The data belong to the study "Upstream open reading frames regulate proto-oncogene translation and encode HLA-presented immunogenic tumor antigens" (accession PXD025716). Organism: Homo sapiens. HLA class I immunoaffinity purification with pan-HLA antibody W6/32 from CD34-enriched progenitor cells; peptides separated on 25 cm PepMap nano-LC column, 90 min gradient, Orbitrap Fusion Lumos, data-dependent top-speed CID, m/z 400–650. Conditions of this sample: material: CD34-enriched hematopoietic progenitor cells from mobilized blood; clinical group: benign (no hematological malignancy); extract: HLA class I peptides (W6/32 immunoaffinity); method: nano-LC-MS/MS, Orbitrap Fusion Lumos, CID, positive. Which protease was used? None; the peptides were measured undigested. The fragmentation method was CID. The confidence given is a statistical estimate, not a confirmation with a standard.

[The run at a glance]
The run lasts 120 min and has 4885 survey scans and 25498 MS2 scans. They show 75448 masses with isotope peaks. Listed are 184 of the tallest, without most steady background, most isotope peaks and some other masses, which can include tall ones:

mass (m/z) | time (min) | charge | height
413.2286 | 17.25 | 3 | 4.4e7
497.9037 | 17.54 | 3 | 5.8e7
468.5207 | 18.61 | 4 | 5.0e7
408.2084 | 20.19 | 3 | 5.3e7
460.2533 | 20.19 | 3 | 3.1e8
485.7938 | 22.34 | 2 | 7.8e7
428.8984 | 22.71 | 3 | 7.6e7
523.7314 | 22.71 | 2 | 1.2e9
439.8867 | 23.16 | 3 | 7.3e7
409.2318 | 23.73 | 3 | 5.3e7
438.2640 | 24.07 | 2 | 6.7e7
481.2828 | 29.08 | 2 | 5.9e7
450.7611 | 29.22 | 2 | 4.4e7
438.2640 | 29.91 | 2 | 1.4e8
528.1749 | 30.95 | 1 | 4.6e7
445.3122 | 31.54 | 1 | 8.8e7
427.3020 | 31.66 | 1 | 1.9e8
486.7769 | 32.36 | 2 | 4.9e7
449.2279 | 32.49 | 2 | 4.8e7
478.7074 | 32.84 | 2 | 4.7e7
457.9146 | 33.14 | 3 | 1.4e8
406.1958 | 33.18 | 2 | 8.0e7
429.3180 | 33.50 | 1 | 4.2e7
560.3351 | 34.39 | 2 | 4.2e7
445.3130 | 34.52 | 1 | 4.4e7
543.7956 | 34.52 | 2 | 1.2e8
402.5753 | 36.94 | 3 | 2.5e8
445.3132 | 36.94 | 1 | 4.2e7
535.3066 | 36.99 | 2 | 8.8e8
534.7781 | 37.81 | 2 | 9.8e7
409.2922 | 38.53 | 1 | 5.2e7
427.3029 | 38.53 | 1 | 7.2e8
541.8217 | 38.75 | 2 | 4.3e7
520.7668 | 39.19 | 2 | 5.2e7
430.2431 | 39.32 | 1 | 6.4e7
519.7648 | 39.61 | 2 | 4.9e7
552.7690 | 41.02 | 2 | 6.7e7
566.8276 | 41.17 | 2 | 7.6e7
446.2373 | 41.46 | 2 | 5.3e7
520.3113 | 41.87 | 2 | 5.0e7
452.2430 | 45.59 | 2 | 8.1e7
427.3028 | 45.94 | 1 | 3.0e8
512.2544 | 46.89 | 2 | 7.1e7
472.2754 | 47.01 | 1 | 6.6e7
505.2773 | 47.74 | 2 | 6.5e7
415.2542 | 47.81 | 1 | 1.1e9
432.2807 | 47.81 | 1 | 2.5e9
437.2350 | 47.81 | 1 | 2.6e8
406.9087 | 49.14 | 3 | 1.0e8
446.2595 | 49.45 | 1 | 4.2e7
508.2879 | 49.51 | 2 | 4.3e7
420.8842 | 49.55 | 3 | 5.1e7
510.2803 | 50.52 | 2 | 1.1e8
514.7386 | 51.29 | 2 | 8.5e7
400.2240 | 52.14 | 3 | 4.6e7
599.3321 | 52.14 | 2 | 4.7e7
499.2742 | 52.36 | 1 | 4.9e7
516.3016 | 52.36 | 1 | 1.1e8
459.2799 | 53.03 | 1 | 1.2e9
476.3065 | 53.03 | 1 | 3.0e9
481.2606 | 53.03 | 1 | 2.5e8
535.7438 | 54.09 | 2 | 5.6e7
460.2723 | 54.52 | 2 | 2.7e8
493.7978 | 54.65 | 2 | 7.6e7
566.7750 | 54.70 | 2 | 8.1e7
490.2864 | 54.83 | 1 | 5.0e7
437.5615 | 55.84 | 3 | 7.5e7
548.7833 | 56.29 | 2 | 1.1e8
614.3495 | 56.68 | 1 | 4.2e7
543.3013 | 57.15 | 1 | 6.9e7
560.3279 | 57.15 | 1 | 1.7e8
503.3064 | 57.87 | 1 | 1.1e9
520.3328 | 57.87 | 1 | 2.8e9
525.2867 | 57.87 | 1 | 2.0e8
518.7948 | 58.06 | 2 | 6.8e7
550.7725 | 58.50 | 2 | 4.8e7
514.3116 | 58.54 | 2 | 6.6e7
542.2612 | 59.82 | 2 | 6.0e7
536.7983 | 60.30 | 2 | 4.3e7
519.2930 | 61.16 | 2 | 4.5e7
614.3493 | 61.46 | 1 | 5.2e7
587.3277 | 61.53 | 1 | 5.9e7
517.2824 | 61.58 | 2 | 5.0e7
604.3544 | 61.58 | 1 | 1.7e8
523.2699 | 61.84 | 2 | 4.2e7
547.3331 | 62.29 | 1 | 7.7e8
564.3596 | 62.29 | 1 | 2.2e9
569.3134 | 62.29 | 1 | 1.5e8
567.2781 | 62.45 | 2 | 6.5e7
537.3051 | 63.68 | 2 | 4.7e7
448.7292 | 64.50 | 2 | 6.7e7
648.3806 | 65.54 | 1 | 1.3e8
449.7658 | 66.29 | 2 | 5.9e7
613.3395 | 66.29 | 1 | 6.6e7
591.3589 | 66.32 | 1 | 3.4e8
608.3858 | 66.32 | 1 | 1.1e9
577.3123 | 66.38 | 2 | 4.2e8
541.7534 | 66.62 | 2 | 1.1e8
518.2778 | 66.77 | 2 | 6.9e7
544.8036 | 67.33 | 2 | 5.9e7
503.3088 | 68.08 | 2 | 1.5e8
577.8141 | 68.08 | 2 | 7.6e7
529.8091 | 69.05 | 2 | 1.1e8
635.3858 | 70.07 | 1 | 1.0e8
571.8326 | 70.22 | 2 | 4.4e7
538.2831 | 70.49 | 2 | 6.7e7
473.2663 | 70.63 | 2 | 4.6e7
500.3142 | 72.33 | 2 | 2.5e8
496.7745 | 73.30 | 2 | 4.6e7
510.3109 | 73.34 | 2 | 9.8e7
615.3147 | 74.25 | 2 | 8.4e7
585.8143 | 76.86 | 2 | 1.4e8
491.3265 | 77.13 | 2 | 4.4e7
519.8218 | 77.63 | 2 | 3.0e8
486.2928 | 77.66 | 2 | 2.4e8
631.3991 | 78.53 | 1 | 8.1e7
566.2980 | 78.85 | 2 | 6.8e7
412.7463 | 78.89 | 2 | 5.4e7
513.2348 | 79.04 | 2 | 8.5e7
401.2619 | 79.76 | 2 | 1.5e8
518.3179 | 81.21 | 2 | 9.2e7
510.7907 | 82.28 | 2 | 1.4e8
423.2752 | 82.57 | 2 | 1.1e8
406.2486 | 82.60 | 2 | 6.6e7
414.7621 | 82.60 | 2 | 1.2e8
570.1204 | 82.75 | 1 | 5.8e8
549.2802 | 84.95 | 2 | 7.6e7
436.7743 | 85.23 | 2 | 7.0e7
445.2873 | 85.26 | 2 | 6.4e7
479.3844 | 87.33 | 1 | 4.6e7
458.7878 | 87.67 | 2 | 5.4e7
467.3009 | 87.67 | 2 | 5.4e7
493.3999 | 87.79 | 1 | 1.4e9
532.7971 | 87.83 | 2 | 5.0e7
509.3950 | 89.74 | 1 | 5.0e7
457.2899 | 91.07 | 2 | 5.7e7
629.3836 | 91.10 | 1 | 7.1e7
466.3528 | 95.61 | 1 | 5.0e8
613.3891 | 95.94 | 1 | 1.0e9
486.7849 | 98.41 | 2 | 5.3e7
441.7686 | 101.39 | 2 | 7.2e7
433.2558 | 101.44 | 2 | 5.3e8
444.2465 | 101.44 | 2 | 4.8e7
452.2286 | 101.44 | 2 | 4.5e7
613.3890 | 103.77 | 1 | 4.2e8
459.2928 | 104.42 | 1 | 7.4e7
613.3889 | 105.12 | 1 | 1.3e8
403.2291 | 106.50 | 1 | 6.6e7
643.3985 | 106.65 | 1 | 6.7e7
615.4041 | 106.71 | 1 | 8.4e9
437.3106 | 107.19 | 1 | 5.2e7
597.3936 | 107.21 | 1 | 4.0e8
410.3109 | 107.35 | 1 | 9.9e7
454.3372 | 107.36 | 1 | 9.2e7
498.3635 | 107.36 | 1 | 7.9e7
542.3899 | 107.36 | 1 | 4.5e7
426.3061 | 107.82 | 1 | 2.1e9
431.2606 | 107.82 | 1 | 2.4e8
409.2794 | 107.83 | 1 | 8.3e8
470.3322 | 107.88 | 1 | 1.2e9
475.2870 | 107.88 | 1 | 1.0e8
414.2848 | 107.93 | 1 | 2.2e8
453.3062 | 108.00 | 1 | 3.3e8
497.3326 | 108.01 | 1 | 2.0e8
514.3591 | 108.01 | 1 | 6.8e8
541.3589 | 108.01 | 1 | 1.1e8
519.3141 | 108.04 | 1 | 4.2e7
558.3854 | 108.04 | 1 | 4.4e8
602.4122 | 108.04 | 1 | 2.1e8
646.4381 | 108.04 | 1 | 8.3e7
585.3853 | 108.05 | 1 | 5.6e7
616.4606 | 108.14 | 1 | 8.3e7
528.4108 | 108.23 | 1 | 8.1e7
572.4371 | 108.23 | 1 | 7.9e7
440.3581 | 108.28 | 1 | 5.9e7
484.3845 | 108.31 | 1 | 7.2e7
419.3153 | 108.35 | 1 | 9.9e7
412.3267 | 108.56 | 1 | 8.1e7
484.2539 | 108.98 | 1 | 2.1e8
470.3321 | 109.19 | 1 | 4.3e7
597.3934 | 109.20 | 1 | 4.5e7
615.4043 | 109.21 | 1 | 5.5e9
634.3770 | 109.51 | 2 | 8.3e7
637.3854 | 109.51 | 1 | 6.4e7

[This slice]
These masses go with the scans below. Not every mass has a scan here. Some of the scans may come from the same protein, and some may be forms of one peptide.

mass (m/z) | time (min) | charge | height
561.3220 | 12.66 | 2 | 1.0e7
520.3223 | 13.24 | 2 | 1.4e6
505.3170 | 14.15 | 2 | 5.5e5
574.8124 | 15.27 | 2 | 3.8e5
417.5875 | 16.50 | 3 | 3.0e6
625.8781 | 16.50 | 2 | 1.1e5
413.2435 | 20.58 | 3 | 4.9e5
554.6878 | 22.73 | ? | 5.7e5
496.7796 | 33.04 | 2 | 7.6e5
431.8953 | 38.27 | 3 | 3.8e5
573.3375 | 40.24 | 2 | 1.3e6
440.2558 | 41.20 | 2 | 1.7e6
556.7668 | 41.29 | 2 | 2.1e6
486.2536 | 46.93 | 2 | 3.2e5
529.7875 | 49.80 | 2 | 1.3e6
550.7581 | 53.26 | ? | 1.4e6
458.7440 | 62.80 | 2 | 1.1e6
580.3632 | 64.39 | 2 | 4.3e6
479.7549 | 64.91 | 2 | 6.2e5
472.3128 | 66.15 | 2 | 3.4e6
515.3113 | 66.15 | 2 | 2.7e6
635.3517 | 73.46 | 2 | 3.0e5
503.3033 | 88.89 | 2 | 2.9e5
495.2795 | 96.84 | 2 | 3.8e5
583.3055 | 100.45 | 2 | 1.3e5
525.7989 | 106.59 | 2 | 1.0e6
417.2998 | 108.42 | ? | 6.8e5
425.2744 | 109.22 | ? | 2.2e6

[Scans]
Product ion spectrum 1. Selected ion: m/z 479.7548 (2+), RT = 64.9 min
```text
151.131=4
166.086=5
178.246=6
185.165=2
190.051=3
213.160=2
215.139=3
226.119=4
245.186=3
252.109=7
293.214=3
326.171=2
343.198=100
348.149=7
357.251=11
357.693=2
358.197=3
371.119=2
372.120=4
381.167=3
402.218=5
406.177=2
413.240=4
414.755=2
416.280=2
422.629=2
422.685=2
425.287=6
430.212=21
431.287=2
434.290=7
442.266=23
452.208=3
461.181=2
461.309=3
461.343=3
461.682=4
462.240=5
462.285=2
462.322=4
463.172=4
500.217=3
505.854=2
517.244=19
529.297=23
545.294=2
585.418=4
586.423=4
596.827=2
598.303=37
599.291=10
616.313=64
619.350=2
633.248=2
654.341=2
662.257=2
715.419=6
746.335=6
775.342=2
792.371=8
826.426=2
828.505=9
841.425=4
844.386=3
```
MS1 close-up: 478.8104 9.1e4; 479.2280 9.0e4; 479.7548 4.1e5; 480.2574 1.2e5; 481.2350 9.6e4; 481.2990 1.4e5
Likeliest peptide: AMNISVPQV
Confidence: near certain
Protein: Serine/threonine-protein kinase SIK3 (SIK3, Q9Y2K2)
Annotated peaks: int(PQ) at 226.119 | y3-NH3 at 326.171 | y3 at 343.198 | a4 at 402.218 | b4 at 430.212 | y4 at 442.266 | b5-NH3 at 500.217 | b5 at 517.244 | y5 at 529.297 | b6-H2O at 598.303 | b6-NH3 at 599.291 | b6 at 616.313 | b8 at 841.425
Further peaks fit a co-eluting peptide: KLVGMSVLL [z=2] - y2 at 245.186 | y4 at 431.287 | y6 at 619.350 | b7 at 715.419 | b8 at 828.505

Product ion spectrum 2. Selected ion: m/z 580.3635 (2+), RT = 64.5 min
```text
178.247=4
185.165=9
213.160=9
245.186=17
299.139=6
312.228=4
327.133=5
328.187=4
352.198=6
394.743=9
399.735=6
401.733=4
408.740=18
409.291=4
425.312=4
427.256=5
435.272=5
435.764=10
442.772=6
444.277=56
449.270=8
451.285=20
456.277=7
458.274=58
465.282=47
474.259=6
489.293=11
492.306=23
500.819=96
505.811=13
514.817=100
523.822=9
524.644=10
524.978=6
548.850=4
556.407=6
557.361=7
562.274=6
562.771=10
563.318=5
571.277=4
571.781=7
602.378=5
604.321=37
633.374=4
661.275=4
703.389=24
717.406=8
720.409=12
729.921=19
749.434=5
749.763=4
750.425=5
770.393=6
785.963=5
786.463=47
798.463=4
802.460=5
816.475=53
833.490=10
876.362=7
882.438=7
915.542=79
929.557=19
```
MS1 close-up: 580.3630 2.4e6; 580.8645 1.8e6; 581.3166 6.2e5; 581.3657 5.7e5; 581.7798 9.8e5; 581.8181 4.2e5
Likeliest peptide: GRFKDVLVLL
Confidence: near certain
Protein: Rho guanine nucleotide exchange factor 2 (ARHGEF2, Q92974)
Annotated peaks: int(VL-CO) at 185.165 | int(VL) at 213.160 | y2 at 245.186 | int(VLV) at 312.228 | int(DVL) at 328.187 | b6++ at 352.198 | b7-H2O++ at 399.735 | b7++ at 408.740 | int(VLVL) at 425.312 | int(DVLV) at 427.256 | b8-H2O++ at 449.270 | b8++ at 458.274 | b4 at 489.293 | b9-H2O++ at 505.811 | b9++ at 514.817 | y5 at 556.407 | b5 at 604.321 | b6 at 703.389 | b7-H2O at 798.463 | b7 at 816.475 | b8 at 915.542

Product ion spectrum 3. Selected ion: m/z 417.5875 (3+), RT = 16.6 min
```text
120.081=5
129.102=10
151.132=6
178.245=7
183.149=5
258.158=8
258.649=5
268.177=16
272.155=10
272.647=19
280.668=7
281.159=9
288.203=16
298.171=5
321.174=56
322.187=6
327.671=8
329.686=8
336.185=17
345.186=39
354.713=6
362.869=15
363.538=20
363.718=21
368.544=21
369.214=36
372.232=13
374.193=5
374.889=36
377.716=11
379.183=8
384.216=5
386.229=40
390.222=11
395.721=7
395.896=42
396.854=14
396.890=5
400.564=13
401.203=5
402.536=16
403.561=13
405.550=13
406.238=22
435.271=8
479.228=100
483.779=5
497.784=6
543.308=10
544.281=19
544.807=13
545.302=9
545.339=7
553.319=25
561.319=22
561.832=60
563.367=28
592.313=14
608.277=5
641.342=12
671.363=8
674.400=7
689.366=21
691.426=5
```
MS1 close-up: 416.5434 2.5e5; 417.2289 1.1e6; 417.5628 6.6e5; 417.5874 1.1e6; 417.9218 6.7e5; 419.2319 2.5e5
Likeliest peptide: KRFQQFIRK
Confidence: near certain
Protein: Rho guanine nucleotide exchange factor 2 (ARHGEF2, Q92974)
Annotated peaks: immonium F at 120.081 | y1-H2O at 129.102 | b2-NH3 at 268.177 | b4-NH3++ at 272.155 | b4++ at 280.668 | b5-NH3++ at 336.185 | y8+++ at 374.889 | y7++ at 483.779 | b4-NH3 at 543.308 | y8-NH3++ at 553.319 | y8++ at 561.832 | y4 at 563.367 | b5-NH3 at 671.363 | y5-NH3 at 674.400 | y5 at 691.426

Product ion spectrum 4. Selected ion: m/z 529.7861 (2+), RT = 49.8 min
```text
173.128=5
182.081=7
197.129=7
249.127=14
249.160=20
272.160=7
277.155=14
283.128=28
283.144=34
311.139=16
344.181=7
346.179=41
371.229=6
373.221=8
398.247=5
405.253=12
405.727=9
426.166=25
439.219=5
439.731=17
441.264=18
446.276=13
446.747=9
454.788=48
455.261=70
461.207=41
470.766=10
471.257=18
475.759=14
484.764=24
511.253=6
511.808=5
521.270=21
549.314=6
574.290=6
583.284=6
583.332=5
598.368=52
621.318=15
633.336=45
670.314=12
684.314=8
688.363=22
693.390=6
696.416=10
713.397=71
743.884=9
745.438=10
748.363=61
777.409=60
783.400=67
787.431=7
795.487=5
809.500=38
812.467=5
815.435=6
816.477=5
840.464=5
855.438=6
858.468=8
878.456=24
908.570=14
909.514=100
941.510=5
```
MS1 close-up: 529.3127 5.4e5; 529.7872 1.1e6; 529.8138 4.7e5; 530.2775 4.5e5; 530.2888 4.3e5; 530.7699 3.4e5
Likeliest peptide: SRLQIDPVM
Confidence: near certain
Protein: Zinc finger CCCH domain-containing protein 14 (ZC3H14, Q6PJT7)
Annotated peaks: y2 at 249.127 | y3 at 346.179 | b7++ at 405.727 | b8-NH3++ at 446.747 | b8++ at 455.261 | y4 at 461.207 | parent-NH3++ at 521.270 | y5 at 574.290 | b5 at 598.368 | b6 at 713.397 | y7 at 815.435 | b8 at 909.514
Further peaks fit a co-eluting peptide: GRYMIGVTY [z=2] - y1 at 182.081 | y2 at 283.128 | y4 at 439.219 | b5 at 621.318 | b7 at 777.409 | b8 at 878.456

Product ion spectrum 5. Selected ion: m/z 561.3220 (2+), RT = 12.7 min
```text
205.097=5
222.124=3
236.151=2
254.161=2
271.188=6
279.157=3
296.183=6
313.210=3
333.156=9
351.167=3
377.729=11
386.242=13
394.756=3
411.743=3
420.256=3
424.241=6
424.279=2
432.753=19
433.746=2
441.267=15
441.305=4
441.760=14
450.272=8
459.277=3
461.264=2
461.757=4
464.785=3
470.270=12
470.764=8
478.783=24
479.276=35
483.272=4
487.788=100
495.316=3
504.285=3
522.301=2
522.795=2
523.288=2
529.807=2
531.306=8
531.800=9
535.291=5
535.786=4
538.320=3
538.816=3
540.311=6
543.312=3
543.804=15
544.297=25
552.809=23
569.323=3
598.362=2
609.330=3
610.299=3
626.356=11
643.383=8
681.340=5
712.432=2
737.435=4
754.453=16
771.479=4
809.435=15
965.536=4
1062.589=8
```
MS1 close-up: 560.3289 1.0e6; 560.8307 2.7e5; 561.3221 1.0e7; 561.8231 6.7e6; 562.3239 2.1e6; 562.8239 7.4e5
Likeliest peptide: RRKAMKQGF
Confidence: near certain
Protein: Septin-9 (SEPTIN9, Q9UHD8)
Annotated peaks: y2-H2O at 205.097 | b2-NH3 at 296.183 | b2 at 313.210 | y3-H2O at 333.156 | y3 at 351.167 | b6-NH3++ at 377.729 | b6++ at 386.242 | b3-NH3 at 424.279 | b7-H2O++ at 441.267 | b3 at 441.305 | b7-NH3++ at 441.760 | b7++ at 450.272 | int(KAMK) at 459.277 | b8-NH3++ at 470.270 | b8++ at 478.783 | y8++ at 483.272 | b4-NH3 at 495.316 | parent-NH3++ at 552.809 | y5 at 610.299 | b5-NH3 at 626.356 | b5 at 643.383 | y6 at 681.340 | b6-NH3 at 754.453 | b6 at 771.479 | y7 at 809.435 | y8 at 965.536

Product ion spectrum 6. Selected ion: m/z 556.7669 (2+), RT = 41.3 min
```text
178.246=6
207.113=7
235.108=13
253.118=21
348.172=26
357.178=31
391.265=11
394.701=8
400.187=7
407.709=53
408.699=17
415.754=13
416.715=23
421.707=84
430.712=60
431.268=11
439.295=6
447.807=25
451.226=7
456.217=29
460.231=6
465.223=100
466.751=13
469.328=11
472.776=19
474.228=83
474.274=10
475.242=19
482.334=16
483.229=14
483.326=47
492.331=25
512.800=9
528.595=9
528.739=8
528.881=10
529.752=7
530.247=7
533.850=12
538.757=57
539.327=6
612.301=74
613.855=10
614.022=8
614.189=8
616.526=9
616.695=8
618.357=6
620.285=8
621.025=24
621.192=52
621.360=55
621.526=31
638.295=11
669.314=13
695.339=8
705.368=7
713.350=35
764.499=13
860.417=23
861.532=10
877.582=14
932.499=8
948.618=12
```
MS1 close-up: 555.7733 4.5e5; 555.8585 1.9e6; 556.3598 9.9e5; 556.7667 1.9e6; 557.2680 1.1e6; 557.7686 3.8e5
Likeliest peptide: GRNFHTFSF
Confidence: near certain
Protein: A-kinase anchor protein 17A (AKAP17A, Q02040)
Annotated peaks: y2-H2O at 235.108 | y2 at 253.118 | b6-H2O++ at 348.172 | b6++ at 357.178 | y3 at 400.187 | b7-H2O++ at 421.707 | b7++ at 430.712 | b8-H2O++ at 465.223 | b8++ at 474.228 | b4 at 475.242 | y4-H2O at 483.229 | b5 at 612.301 | y5-H2O at 620.285 | y5 at 638.295 | b6-H2O at 695.339 | b6 at 713.350 | b7 at 860.417

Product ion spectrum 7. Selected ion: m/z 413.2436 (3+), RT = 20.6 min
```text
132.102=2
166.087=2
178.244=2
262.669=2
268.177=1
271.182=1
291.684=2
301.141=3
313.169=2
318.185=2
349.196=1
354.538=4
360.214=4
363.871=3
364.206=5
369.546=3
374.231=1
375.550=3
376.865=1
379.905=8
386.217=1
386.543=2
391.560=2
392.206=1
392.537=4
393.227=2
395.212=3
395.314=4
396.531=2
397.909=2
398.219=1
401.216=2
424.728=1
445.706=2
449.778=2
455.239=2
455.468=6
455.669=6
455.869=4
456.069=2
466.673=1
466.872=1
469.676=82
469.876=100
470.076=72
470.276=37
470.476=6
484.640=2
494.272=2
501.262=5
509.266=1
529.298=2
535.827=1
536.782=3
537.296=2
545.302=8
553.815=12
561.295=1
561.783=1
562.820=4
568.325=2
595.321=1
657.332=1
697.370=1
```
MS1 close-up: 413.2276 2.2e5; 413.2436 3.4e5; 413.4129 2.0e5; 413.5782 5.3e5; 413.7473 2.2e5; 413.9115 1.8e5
Likeliest peptide: KRQKEIWHL
Confidence: very likely
Protein: Inhibitor of nuclear factor kappa-B kinase subunit alpha (CHUK, O15111)
Annotated peaks: y1 at 132.102 | b4-NH3++ at 262.669 | b2-NH3 at 268.177 | b4++ at 271.182 | y3 at 455.239 | b8-NH3++ at 545.302 | b8++ at 553.815 | y4 at 568.325 | y5 at 697.370

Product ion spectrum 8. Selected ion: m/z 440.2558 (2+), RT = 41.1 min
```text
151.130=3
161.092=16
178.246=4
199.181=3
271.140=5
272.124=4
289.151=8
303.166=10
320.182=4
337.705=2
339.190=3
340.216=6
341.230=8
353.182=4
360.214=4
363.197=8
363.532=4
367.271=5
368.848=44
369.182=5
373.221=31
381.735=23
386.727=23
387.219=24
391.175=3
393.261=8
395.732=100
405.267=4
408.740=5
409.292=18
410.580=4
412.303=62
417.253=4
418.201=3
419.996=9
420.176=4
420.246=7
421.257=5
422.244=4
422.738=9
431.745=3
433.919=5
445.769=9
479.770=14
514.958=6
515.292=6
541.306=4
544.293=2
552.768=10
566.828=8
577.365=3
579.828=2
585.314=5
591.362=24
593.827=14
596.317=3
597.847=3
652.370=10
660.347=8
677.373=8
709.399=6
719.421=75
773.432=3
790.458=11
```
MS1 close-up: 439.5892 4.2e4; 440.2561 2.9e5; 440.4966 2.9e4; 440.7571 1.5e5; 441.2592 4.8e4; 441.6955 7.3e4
Likeliest peptide: GLLHGLQAA
Confidence: near certain
Protein: Rho guanine nucleotide exchange factor 2 (ARHGEF2, Q92974)
Annotated peaks: y2 at 161.092 | y3-H2O at 271.140 | y3-NH3 at 272.124 | y3 at 289.151 | b7++ at 360.214 | b8-H2O++ at 386.727 | b8-NH3++ at 387.219 | a4 at 393.261 | b8++ at 395.732 | b4 at 421.257 | parent-NH3++ at 431.745 | b6 at 591.362 | y6 at 596.317 | y7 at 709.399 | b7 at 719.421 | b8-NH3 at 773.432 | b8 at 790.458

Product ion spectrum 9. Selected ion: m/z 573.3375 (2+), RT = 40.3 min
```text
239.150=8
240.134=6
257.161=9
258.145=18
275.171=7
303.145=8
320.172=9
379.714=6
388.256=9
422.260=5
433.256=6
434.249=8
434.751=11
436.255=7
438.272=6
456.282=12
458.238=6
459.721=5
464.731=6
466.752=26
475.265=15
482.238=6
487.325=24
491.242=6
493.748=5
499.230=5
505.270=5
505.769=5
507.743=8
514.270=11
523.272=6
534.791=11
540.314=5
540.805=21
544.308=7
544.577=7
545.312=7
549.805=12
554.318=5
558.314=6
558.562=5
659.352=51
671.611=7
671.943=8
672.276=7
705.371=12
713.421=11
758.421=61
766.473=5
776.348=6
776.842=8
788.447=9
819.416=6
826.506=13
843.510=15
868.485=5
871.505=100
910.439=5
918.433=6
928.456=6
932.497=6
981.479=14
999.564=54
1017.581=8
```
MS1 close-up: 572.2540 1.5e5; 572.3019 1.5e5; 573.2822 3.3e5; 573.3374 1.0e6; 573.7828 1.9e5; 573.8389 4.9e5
Likeliest peptide: YRLPEVIQK
Confidence: near certain
Protein: REST corepressor 1 (RCOR1, Q9UKL0)
Annotated peaks: y2-H2O at 257.161 | y2-NH3 at 258.145 | y2 at 275.171 | b2-NH3 at 303.145 | b2 at 320.172 | b6++ at 379.714 | y3 at 388.256 | b3 at 433.256 | b7++ at 436.255 | y4 at 487.325 | b5 at 659.352 | y6 at 713.421 | b6 at 758.421 | y7 at 826.506 | a7 at 843.510 | b7 at 871.505 | b8 at 999.564

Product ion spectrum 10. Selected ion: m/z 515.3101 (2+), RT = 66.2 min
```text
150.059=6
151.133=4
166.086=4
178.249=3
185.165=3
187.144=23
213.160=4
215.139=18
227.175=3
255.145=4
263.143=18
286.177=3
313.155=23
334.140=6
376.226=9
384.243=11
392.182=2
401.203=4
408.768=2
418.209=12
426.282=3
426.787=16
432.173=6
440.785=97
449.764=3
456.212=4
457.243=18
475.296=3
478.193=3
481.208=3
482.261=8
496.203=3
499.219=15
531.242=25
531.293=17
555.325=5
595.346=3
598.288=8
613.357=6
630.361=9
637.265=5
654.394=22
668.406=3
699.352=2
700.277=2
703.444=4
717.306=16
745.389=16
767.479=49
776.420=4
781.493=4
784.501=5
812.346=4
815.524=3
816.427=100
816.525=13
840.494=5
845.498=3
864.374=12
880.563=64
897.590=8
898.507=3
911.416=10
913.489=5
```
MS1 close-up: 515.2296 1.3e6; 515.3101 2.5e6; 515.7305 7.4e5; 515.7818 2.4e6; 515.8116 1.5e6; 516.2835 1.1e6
Likeliest peptide: GRIVEVLLM
Confidence: near certain
Protein: RNA-binding motif protein, X chromosome (RBMX, P38159) (or a close relative)
Annotated peaks: y1 at 150.059 | y2 at 263.143 | y3 at 376.226 | b7++ at 384.243 | b4 at 426.282 | b8++ at 440.785 | y4 at 475.296 | b5 at 555.325 | b6 at 654.394 | b7 at 767.479 | b8 at 880.563
Further peaks fit a co-eluting peptide: TLADVLYHV [z=2] - b2 at 215.139 | y2 at 255.145 | b3 at 286.177 | b4 at 401.203 | y3 at 418.209 | y4 at 531.293 | b6 at 613.357 | y5 at 630.361 | y6 at 745.389 | b7 at 776.420 | y7 at 816.427

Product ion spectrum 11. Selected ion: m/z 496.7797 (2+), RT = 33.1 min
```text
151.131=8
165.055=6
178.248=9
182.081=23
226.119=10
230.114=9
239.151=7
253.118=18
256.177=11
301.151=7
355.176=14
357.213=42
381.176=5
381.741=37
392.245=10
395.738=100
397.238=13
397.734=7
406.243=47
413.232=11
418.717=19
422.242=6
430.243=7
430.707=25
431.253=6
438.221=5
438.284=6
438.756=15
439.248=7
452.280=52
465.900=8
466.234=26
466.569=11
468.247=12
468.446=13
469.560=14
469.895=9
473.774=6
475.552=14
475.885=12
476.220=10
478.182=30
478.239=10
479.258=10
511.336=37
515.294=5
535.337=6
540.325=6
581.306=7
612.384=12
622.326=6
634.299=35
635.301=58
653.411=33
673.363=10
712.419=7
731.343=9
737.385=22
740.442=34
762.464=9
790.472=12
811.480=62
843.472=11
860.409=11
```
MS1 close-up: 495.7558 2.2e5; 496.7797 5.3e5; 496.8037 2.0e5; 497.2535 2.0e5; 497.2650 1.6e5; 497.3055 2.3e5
Likeliest peptide: VRVGVTQAY
Confidence: near certain
Protein: HEAT repeat-containing protein 5B (HEATR5B, Q9P2D3) (or a close relative)
Annotated peaks: y1 at 182.081 | b2-NH3 at 239.151 | y2 at 253.118 | b2 at 256.177 | int(TQA) at 301.151 | int(VGVT) at 357.213 | y3 at 381.176 | b8-H2O++ at 397.238 | b8-NH3++ at 397.734 | b8++ at 406.243 | b5 at 511.336 | b6 at 612.384 | y7 at 737.385 | b7 at 740.442 | b8 at 811.480

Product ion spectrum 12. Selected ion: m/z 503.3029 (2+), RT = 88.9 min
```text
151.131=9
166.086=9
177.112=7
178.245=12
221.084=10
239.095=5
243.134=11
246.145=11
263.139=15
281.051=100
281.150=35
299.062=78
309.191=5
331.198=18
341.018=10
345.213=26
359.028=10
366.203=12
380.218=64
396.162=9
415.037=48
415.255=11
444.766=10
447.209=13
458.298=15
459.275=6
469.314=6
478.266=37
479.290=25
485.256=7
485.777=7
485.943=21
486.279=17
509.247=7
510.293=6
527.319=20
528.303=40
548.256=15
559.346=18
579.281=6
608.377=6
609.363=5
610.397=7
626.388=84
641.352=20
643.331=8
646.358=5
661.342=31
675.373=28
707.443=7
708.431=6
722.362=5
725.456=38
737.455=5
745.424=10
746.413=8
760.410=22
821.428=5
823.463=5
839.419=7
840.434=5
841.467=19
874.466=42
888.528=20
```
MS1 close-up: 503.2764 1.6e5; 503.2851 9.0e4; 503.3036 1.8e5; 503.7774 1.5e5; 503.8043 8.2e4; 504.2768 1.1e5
Likeliest peptide: KGDIIVVYV
Confidence: likely
Other possibilities: SVINLVVYV - long shot
More than one sequence is compatible with the scan.
Annotated peaks for the first candidate: y2-H2O at 263.139 | y2 at 281.150 | y3 at 380.218 | b8++ at 444.766 | y4 at 479.290 | b5-NH3 at 510.293 | b5 at 527.319 | b6-H2O at 608.377 | b6-NH3 at 609.363 | b6 at 626.388 | b7-H2O at 707.443 | b7-NH3 at 708.431 | b7 at 725.456 | b8 at 888.528
Further peaks fit a co-eluting peptide: ALMMTIVNL [z=2] - y2 at 246.145 | y3 at 345.213 | b4 at 447.209 | y4 at 458.298 | b5 at 548.256 | y5 at 559.346 | b6 at 661.342 | b7 at 760.410 | y7 at 821.428

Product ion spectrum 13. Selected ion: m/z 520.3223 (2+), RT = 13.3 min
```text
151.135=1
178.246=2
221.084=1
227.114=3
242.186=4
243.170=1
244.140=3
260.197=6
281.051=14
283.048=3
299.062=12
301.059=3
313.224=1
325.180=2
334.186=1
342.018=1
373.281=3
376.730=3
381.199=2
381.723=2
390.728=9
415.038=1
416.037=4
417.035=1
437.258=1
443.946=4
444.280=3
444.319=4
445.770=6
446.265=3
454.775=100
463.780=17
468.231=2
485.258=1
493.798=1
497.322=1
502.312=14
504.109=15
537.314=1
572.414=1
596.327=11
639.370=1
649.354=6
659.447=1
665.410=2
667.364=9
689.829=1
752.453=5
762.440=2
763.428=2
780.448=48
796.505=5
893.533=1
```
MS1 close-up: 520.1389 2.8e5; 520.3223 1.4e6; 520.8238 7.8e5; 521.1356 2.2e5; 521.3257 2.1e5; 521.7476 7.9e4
Likeliest peptide: SRHSKALKL
Confidence: near certain
Protein: Rho guanine nucleotide exchange factor 2 (ARHGEF2, Q92974)
Annotated peaks: b2-NH3 at 227.114 | y2-H2O at 242.186 | y2-NH3 at 243.170 | b2 at 244.140 | y2 at 260.197 | int(KAL) at 313.224 | b6-H2O++ at 325.180 | b6++ at 334.186 | y3 at 373.281 | b3 at 381.199 | b7-H2O++ at 381.723 | b7++ at 390.728 | y4 at 444.319 | b8-H2O++ at 445.770 | b8-NH3++ at 446.265 | b8++ at 454.775 | b4 at 468.231 | y5 at 572.414 | b5 at 596.327 | a6 at 639.370 | b6-H2O at 649.354 | y6 at 659.447 | b6 at 667.364 | a7 at 752.453 | b7-H2O at 762.440 | b7-NH3 at 763.428 | b7 at 780.448 | y7 at 796.505

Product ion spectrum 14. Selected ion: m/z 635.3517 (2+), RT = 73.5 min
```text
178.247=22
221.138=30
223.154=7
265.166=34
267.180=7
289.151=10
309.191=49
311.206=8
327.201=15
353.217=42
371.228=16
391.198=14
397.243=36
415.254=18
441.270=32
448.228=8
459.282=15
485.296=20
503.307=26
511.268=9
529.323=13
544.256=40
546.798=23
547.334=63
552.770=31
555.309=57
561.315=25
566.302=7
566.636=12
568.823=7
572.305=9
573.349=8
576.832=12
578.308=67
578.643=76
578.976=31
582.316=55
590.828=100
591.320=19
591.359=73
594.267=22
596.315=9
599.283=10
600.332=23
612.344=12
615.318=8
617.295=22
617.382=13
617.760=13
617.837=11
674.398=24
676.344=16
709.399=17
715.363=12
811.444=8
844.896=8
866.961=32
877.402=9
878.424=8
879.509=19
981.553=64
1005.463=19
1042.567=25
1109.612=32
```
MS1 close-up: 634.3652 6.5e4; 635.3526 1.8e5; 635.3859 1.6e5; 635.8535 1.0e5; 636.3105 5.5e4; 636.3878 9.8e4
Compared with scan 8, this peptide measures about 390.19 Da heavier. The peaks in common include that scan's y3, y6 and y7. Shifted by that mass, divided by the ion's charge: that scan's b4 to 811.444 (b7 here), b6 to 981.553 (b9 here), b7 to 1109.612 (b10 here), b7++ to 555.309 (b10++ here), b8++ to 590.828 (b11++ here).
Likeliest peptide: NLYGLLHGLQAA
Confidence: near certain
Protein: Rho guanine nucleotide exchange factor 2 (ARHGEF2, Q92974)
Annotated peaks: y3 at 289.151 | b3 at 391.198 | b10-NH3++ at 546.798 | b10++ at 555.309 | b11-NH3++ at 582.316 | b11++ at 590.828 | y6 at 596.315 | y7 at 709.399 | b7 at 811.444 | y9 at 879.509 | b9 at 981.553 | y10 at 1042.567 | b10 at 1109.612

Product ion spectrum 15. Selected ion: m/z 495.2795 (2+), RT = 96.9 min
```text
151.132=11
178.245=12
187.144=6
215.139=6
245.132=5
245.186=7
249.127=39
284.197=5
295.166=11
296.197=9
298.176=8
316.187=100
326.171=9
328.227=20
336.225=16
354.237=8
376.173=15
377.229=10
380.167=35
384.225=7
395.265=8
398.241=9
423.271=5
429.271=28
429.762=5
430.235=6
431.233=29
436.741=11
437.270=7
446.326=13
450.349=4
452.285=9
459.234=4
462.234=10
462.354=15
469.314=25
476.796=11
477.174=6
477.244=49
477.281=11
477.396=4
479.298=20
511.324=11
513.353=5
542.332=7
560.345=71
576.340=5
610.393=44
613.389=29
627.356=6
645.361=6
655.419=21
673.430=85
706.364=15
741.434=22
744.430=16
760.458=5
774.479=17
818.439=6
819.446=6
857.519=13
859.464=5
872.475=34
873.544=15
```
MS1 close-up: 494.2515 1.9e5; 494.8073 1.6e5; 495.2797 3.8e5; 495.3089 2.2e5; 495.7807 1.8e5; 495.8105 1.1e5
Likeliest peptide: GLLGGVIMMV
Confidence: near certain
Protein: Zinc transporter SLC39A7 (SLC39A7, Q92504)
Annotated peaks: y2 at 249.127 | b3 at 284.197 | int(IMM) at 376.173 | y3 at 380.167 | b5 at 398.241 | b6-H2O at 479.298 | b7 at 610.393 | y7 at 706.364 | b8 at 741.434 | y8 at 819.446 | b9 at 872.475
Further peaks fit a co-eluting peptide: ILSVFIPSL [z=2] - y3 at 316.187 | y4 at 429.271 | b5 at 560.345 | y5 at 576.340 | b6 at 673.430 | b8 at 857.519

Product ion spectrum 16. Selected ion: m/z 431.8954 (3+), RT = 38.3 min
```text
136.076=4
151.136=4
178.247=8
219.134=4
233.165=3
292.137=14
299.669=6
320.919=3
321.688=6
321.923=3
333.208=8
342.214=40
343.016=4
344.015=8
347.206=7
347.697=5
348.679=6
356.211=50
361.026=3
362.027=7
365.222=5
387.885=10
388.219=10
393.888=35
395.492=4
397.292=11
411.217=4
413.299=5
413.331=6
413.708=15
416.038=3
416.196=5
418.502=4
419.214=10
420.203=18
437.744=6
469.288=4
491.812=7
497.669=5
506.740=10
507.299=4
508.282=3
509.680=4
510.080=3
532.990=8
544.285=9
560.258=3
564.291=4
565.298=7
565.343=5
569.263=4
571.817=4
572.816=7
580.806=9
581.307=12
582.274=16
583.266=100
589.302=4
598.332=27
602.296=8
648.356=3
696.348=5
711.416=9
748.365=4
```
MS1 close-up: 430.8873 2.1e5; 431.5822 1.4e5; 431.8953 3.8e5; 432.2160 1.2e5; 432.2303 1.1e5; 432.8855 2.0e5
Likeliest peptide: ARLQEIYNRM
Confidence: near certain
Protein: Rho guanine nucleotide exchange factor 2 (ARHGEF2, Q92974)
Annotated peaks: immonium Y at 136.076 | y4++ at 292.137 | b5++ at 299.669 | b6-H2O++ at 347.206 | b6-NH3++ at 347.697 | y5++ at 348.679 | b6++ at 356.211 | y3 at 420.203 | b7++ at 437.744 | b4 at 469.288 | b9++ at 572.816 | b5-NH3 at 581.307 | y4 at 583.266 | b5 at 598.332 | y5 at 696.348 | b6 at 711.416

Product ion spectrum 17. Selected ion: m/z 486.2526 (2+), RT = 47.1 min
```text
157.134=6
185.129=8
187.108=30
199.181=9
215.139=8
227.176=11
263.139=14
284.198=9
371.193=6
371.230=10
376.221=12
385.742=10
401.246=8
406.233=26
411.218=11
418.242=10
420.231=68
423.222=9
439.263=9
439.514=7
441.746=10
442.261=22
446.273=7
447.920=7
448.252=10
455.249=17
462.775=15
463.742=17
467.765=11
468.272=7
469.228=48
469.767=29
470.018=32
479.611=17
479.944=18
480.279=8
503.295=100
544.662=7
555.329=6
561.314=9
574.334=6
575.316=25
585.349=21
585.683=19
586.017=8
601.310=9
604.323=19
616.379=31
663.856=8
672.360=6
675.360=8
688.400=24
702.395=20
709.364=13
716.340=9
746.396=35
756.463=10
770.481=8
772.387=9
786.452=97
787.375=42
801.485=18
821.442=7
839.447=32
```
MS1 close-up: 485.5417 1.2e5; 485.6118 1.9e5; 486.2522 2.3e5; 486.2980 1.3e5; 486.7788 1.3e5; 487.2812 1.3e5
Likeliest peptide: LAADLAHNF
Confidence: very likely
Protein: Zinc transporter SLC39A7 (SLC39A7, Q92504)
Annotated peaks: a2 at 157.134 | b2 at 185.129 | b4 at 371.193 | y5 at 601.310 | y6 at 716.340 | y7 at 787.375
Further peaks fit a co-eluting peptide: LLAAWTARA [z=2] - b2 at 227.176 | y4 at 418.242 | b5 at 555.329 | y5 at 604.323 | y6 at 675.360 | y7 at 746.396

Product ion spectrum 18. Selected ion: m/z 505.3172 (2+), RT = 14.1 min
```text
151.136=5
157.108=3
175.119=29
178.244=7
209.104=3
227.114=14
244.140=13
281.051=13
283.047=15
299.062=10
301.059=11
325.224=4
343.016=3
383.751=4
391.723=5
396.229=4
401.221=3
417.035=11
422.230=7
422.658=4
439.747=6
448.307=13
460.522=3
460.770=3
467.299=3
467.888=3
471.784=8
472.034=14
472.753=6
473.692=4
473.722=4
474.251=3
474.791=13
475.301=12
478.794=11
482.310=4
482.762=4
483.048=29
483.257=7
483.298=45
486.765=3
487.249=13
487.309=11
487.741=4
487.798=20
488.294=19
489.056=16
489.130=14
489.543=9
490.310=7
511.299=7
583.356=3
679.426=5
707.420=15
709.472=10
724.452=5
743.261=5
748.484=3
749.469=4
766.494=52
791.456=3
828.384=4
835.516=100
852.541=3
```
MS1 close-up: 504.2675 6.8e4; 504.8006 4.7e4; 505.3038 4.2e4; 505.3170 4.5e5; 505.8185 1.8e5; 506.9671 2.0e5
Likeliest peptide: SRGPLPVKR
Confidence: near certain
Protein: RNA-binding motif protein, X chromosome (RBMX, P38159) (or a close relative)
Annotated peaks: y1-H2O at 157.108 | y1 at 175.119 | b2-NH3 at 227.114 | b2 at 244.140 | int(PVK) at 325.224 | y7++ at 383.751 | y4-NH3 at 482.310 | b5 at 511.299 | a7 at 679.426 | b7 at 707.420 | y6 at 709.472 | y7-NH3 at 749.469 | y7 at 766.494 | b8 at 835.516

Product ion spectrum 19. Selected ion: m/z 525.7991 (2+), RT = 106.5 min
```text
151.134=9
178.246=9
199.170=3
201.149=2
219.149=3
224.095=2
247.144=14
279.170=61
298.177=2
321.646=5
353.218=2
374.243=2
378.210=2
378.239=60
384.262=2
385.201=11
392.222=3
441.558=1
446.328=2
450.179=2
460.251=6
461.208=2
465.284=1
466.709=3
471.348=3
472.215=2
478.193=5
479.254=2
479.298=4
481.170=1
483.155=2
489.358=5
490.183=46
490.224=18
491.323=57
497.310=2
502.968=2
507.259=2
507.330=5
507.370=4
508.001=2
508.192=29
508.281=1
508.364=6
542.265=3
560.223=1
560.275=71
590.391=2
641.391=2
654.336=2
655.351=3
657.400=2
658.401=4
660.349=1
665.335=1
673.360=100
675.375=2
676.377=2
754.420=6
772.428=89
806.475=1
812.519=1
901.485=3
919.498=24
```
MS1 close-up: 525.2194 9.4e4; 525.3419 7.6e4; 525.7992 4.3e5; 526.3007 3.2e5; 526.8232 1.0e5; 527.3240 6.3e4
Likeliest peptide: LMTDVLVFL
Confidence: near certain
Protein: Rho guanine nucleotide exchange factor 2 (ARHGEF2, Q92974)
Annotated peaks: int(VF-CO) at 219.149 | int(VF) at 247.144 | y2 at 279.170 | y3 at 378.239 | b4 at 461.208 | y4 at 491.323 | b5-H2O at 542.265 | b5 at 560.275 | y5 at 590.391 | b6-H2O at 655.351 | b6 at 673.360 | b7-H2O at 754.420 | b7 at 772.428 | b8-H2O at 901.485 | b8 at 919.498

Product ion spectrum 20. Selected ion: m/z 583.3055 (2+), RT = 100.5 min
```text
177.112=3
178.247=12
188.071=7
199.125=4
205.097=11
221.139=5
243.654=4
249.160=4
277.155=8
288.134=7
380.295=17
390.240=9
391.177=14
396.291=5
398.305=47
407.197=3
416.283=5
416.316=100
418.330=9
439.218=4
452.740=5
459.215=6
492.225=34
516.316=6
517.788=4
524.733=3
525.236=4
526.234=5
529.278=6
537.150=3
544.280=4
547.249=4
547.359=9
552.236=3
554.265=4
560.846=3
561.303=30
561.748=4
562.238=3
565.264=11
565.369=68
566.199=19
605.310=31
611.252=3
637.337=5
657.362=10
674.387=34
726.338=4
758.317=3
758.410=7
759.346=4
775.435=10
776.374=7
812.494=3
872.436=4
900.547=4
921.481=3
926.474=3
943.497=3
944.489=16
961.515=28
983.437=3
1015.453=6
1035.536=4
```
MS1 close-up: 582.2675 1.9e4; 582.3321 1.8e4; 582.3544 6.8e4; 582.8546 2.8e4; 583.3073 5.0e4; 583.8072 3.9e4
Likeliest peptide: LYIGNLTWW
Confidence: near certain
Protein: Cleavage and polyadenylation specificity factor subunit 6 (CPSF6, Q16630)
Annotated peaks: y1 at 205.097 | a2 at 249.160 | b2 at 277.155 | b3 at 390.240 | y2 at 391.177 | y3 at 492.225 | b5-NH3 at 544.280 | b5 at 561.303 | y4 at 605.310 | b6-NH3 at 657.362 | b6 at 674.387 | b7-NH3 at 758.410 | y6-NH3 at 759.346 | b7 at 775.435 | y6 at 776.374 | y7-NH3 at 872.436 | b8-H2O at 943.497 | b8-NH3 at 944.489 | b8 at 961.515

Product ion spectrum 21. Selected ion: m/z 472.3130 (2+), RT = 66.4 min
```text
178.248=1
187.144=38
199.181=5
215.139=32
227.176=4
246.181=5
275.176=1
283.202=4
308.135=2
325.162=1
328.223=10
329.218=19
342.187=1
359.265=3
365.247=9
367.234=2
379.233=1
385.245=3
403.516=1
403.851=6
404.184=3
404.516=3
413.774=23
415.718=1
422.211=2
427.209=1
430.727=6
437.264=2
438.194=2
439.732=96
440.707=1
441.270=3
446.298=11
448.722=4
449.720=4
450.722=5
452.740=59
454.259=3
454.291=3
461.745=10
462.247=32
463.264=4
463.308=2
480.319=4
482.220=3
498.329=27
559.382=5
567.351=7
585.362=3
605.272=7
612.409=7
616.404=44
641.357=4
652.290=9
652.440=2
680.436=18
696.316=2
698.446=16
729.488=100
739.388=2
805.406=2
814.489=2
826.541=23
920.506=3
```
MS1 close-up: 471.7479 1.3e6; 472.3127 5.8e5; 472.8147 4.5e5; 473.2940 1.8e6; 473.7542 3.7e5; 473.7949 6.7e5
Likeliest peptide: TLIGLSIKV
Confidence: near certain
Protein: Cytosolic iron-sulfur assembly component 2B (CIAO2B, Q9Y3D0)
Annotated peaks: a2 at 187.144 | int(LI-CO) at 199.181 | b2 at 215.139 | int(LI) at 227.176 | y2 at 246.181 | b3 at 328.223 | int(SIK) at 329.218 | y3 at 359.265 | y7++ at 365.247 | b4-H2O at 367.234 | b4 at 385.245 | b8++ at 413.774 | y4 at 446.298 | parent-H2O++ at 463.308 | b5-H2O at 480.319 | b5 at 498.329 | y5 at 559.382 | b6-H2O at 567.351 | b6 at 585.362 | y6 at 616.404 | b7-H2O at 680.436 | b7 at 698.446 | y7 at 729.488 | b8 at 826.541

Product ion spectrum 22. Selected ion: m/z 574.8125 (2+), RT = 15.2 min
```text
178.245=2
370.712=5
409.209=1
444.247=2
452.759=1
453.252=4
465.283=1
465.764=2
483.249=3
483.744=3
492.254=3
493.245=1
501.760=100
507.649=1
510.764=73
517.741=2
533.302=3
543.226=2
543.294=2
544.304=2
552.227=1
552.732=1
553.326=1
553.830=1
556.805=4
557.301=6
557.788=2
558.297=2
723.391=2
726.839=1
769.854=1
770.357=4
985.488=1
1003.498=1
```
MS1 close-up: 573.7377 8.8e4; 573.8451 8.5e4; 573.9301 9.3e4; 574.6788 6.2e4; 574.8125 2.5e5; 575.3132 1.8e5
Likeliest peptide: GRIRQEFDK
Confidence: very likely
Protein: E3 ubiquitin-protein ligase TRIM35 (TRIM35, Q9UPQ4)
Annotated peaks: b6++ at 370.712 | y3 at 409.209 | b7++ at 444.247 | b8-NH3++ at 493.245 | b8++ at 501.760 | b6-NH3 at 723.391 | b8-NH3 at 985.488

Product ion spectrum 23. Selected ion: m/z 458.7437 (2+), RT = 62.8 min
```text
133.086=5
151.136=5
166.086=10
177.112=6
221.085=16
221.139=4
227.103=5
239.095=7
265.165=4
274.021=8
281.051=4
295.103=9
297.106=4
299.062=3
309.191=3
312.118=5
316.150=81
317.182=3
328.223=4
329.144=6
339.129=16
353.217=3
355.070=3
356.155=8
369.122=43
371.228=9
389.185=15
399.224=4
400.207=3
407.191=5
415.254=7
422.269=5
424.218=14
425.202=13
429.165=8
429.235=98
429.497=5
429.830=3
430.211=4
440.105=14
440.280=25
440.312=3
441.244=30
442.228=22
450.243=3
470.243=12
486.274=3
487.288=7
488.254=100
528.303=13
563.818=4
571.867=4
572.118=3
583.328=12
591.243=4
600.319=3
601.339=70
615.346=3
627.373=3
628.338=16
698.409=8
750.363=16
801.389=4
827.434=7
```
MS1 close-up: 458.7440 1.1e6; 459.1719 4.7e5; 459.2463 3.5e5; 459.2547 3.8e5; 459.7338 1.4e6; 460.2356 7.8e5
Likeliest peptide: SMAVVIPEA
Confidence: near certain
Protein: SEC14-like protein 1 (SEC14L1, Q92503)
Annotated peaks: int(PE) at 227.103 | y3 at 316.150 | b4 at 389.185 | y4 at 429.235 | b5-H2O at 470.243 | b5 at 488.254 | y5 at 528.303 | b6-H2O at 583.328 | b6 at 601.339 | y6 at 627.373 | y7 at 698.409 | b8 at 827.434

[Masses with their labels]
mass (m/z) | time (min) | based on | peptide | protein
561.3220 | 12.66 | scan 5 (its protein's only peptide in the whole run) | RRKAMKQGF | SEPTIN9 (rests on one peptide)
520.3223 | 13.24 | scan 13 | SRHSKALKL | ARHGEF2
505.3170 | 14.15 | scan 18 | SRGPLPVKR | RBMX (or a close relative)
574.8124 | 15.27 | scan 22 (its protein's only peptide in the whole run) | GRIRQEFDK | TRIM35 (rests on one peptide)
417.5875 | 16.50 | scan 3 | KRFQQFIRK | ARHGEF2
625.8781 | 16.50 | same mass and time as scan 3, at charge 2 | KRFQQFIRK | ARHGEF2
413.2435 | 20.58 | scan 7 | KRQKEIWHL | CHUK
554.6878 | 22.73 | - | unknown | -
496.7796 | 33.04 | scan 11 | VRVGVTQAY | HEATR5B (or a close relative)
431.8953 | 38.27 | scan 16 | ARLQEIYNRM | ARHGEF2
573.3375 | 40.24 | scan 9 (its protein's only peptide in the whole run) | YRLPEVIQK | RCOR1 (rests on one peptide)
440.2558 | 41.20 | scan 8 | GLLHGLQAA | ARHGEF2
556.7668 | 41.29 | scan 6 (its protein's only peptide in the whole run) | GRNFHTFSF | AKAP17A (rests on one peptide)
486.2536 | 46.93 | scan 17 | LAADLAHNF | SLC39A7
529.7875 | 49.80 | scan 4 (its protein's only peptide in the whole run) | SRLQIDPVM | ZC3H14 (rests on one peptide)
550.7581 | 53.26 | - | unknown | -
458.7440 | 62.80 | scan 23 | SMAVVIPEA | SEC14L1
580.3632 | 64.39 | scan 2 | GRFKDVLVLL | ARHGEF2
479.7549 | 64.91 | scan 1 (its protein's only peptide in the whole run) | AMNISVPQV | SIK3 (rests on one peptide)
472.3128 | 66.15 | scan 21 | TLIGLSIKV | CIAO2B
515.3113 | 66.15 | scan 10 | GRIVEVLLM | RBMX (or a close relative)
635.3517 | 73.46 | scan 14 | NLYGLLHGLQAA | ARHGEF2
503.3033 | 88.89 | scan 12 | KGDIIVVYV (uncertain) | -
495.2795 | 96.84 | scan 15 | GLLGGVIMMV | SLC39A7
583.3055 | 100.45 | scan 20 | LYIGNLTWW | CPSF6
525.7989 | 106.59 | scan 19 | LMTDVLVFL | ARHGEF2
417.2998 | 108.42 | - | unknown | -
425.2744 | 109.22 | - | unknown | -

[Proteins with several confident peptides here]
- Scans 2, 3, 8, 13, 14, 16 and 19: 7 peptides of Rho guanine nucleotide exchange factor 2 (ARHGEF2, Q92974). These scans cover residues 343-351, 360-368, 440-449, 486-503 and 744-755 of its 986 residues.
- Scans 10 and 18: 2 peptides of RNA-binding motif protein, X chromosome (RBMX, P38159). These scans cover residues 32-40 and 143-151 of its 391 residues. Each could also come from a close relative.
- Scans 15 and 17: 2 peptides of Zinc transporter SLC39A7 (SLC39A7, Q92504). These scans cover residues 323-331 and 454-463 of its 469 residues.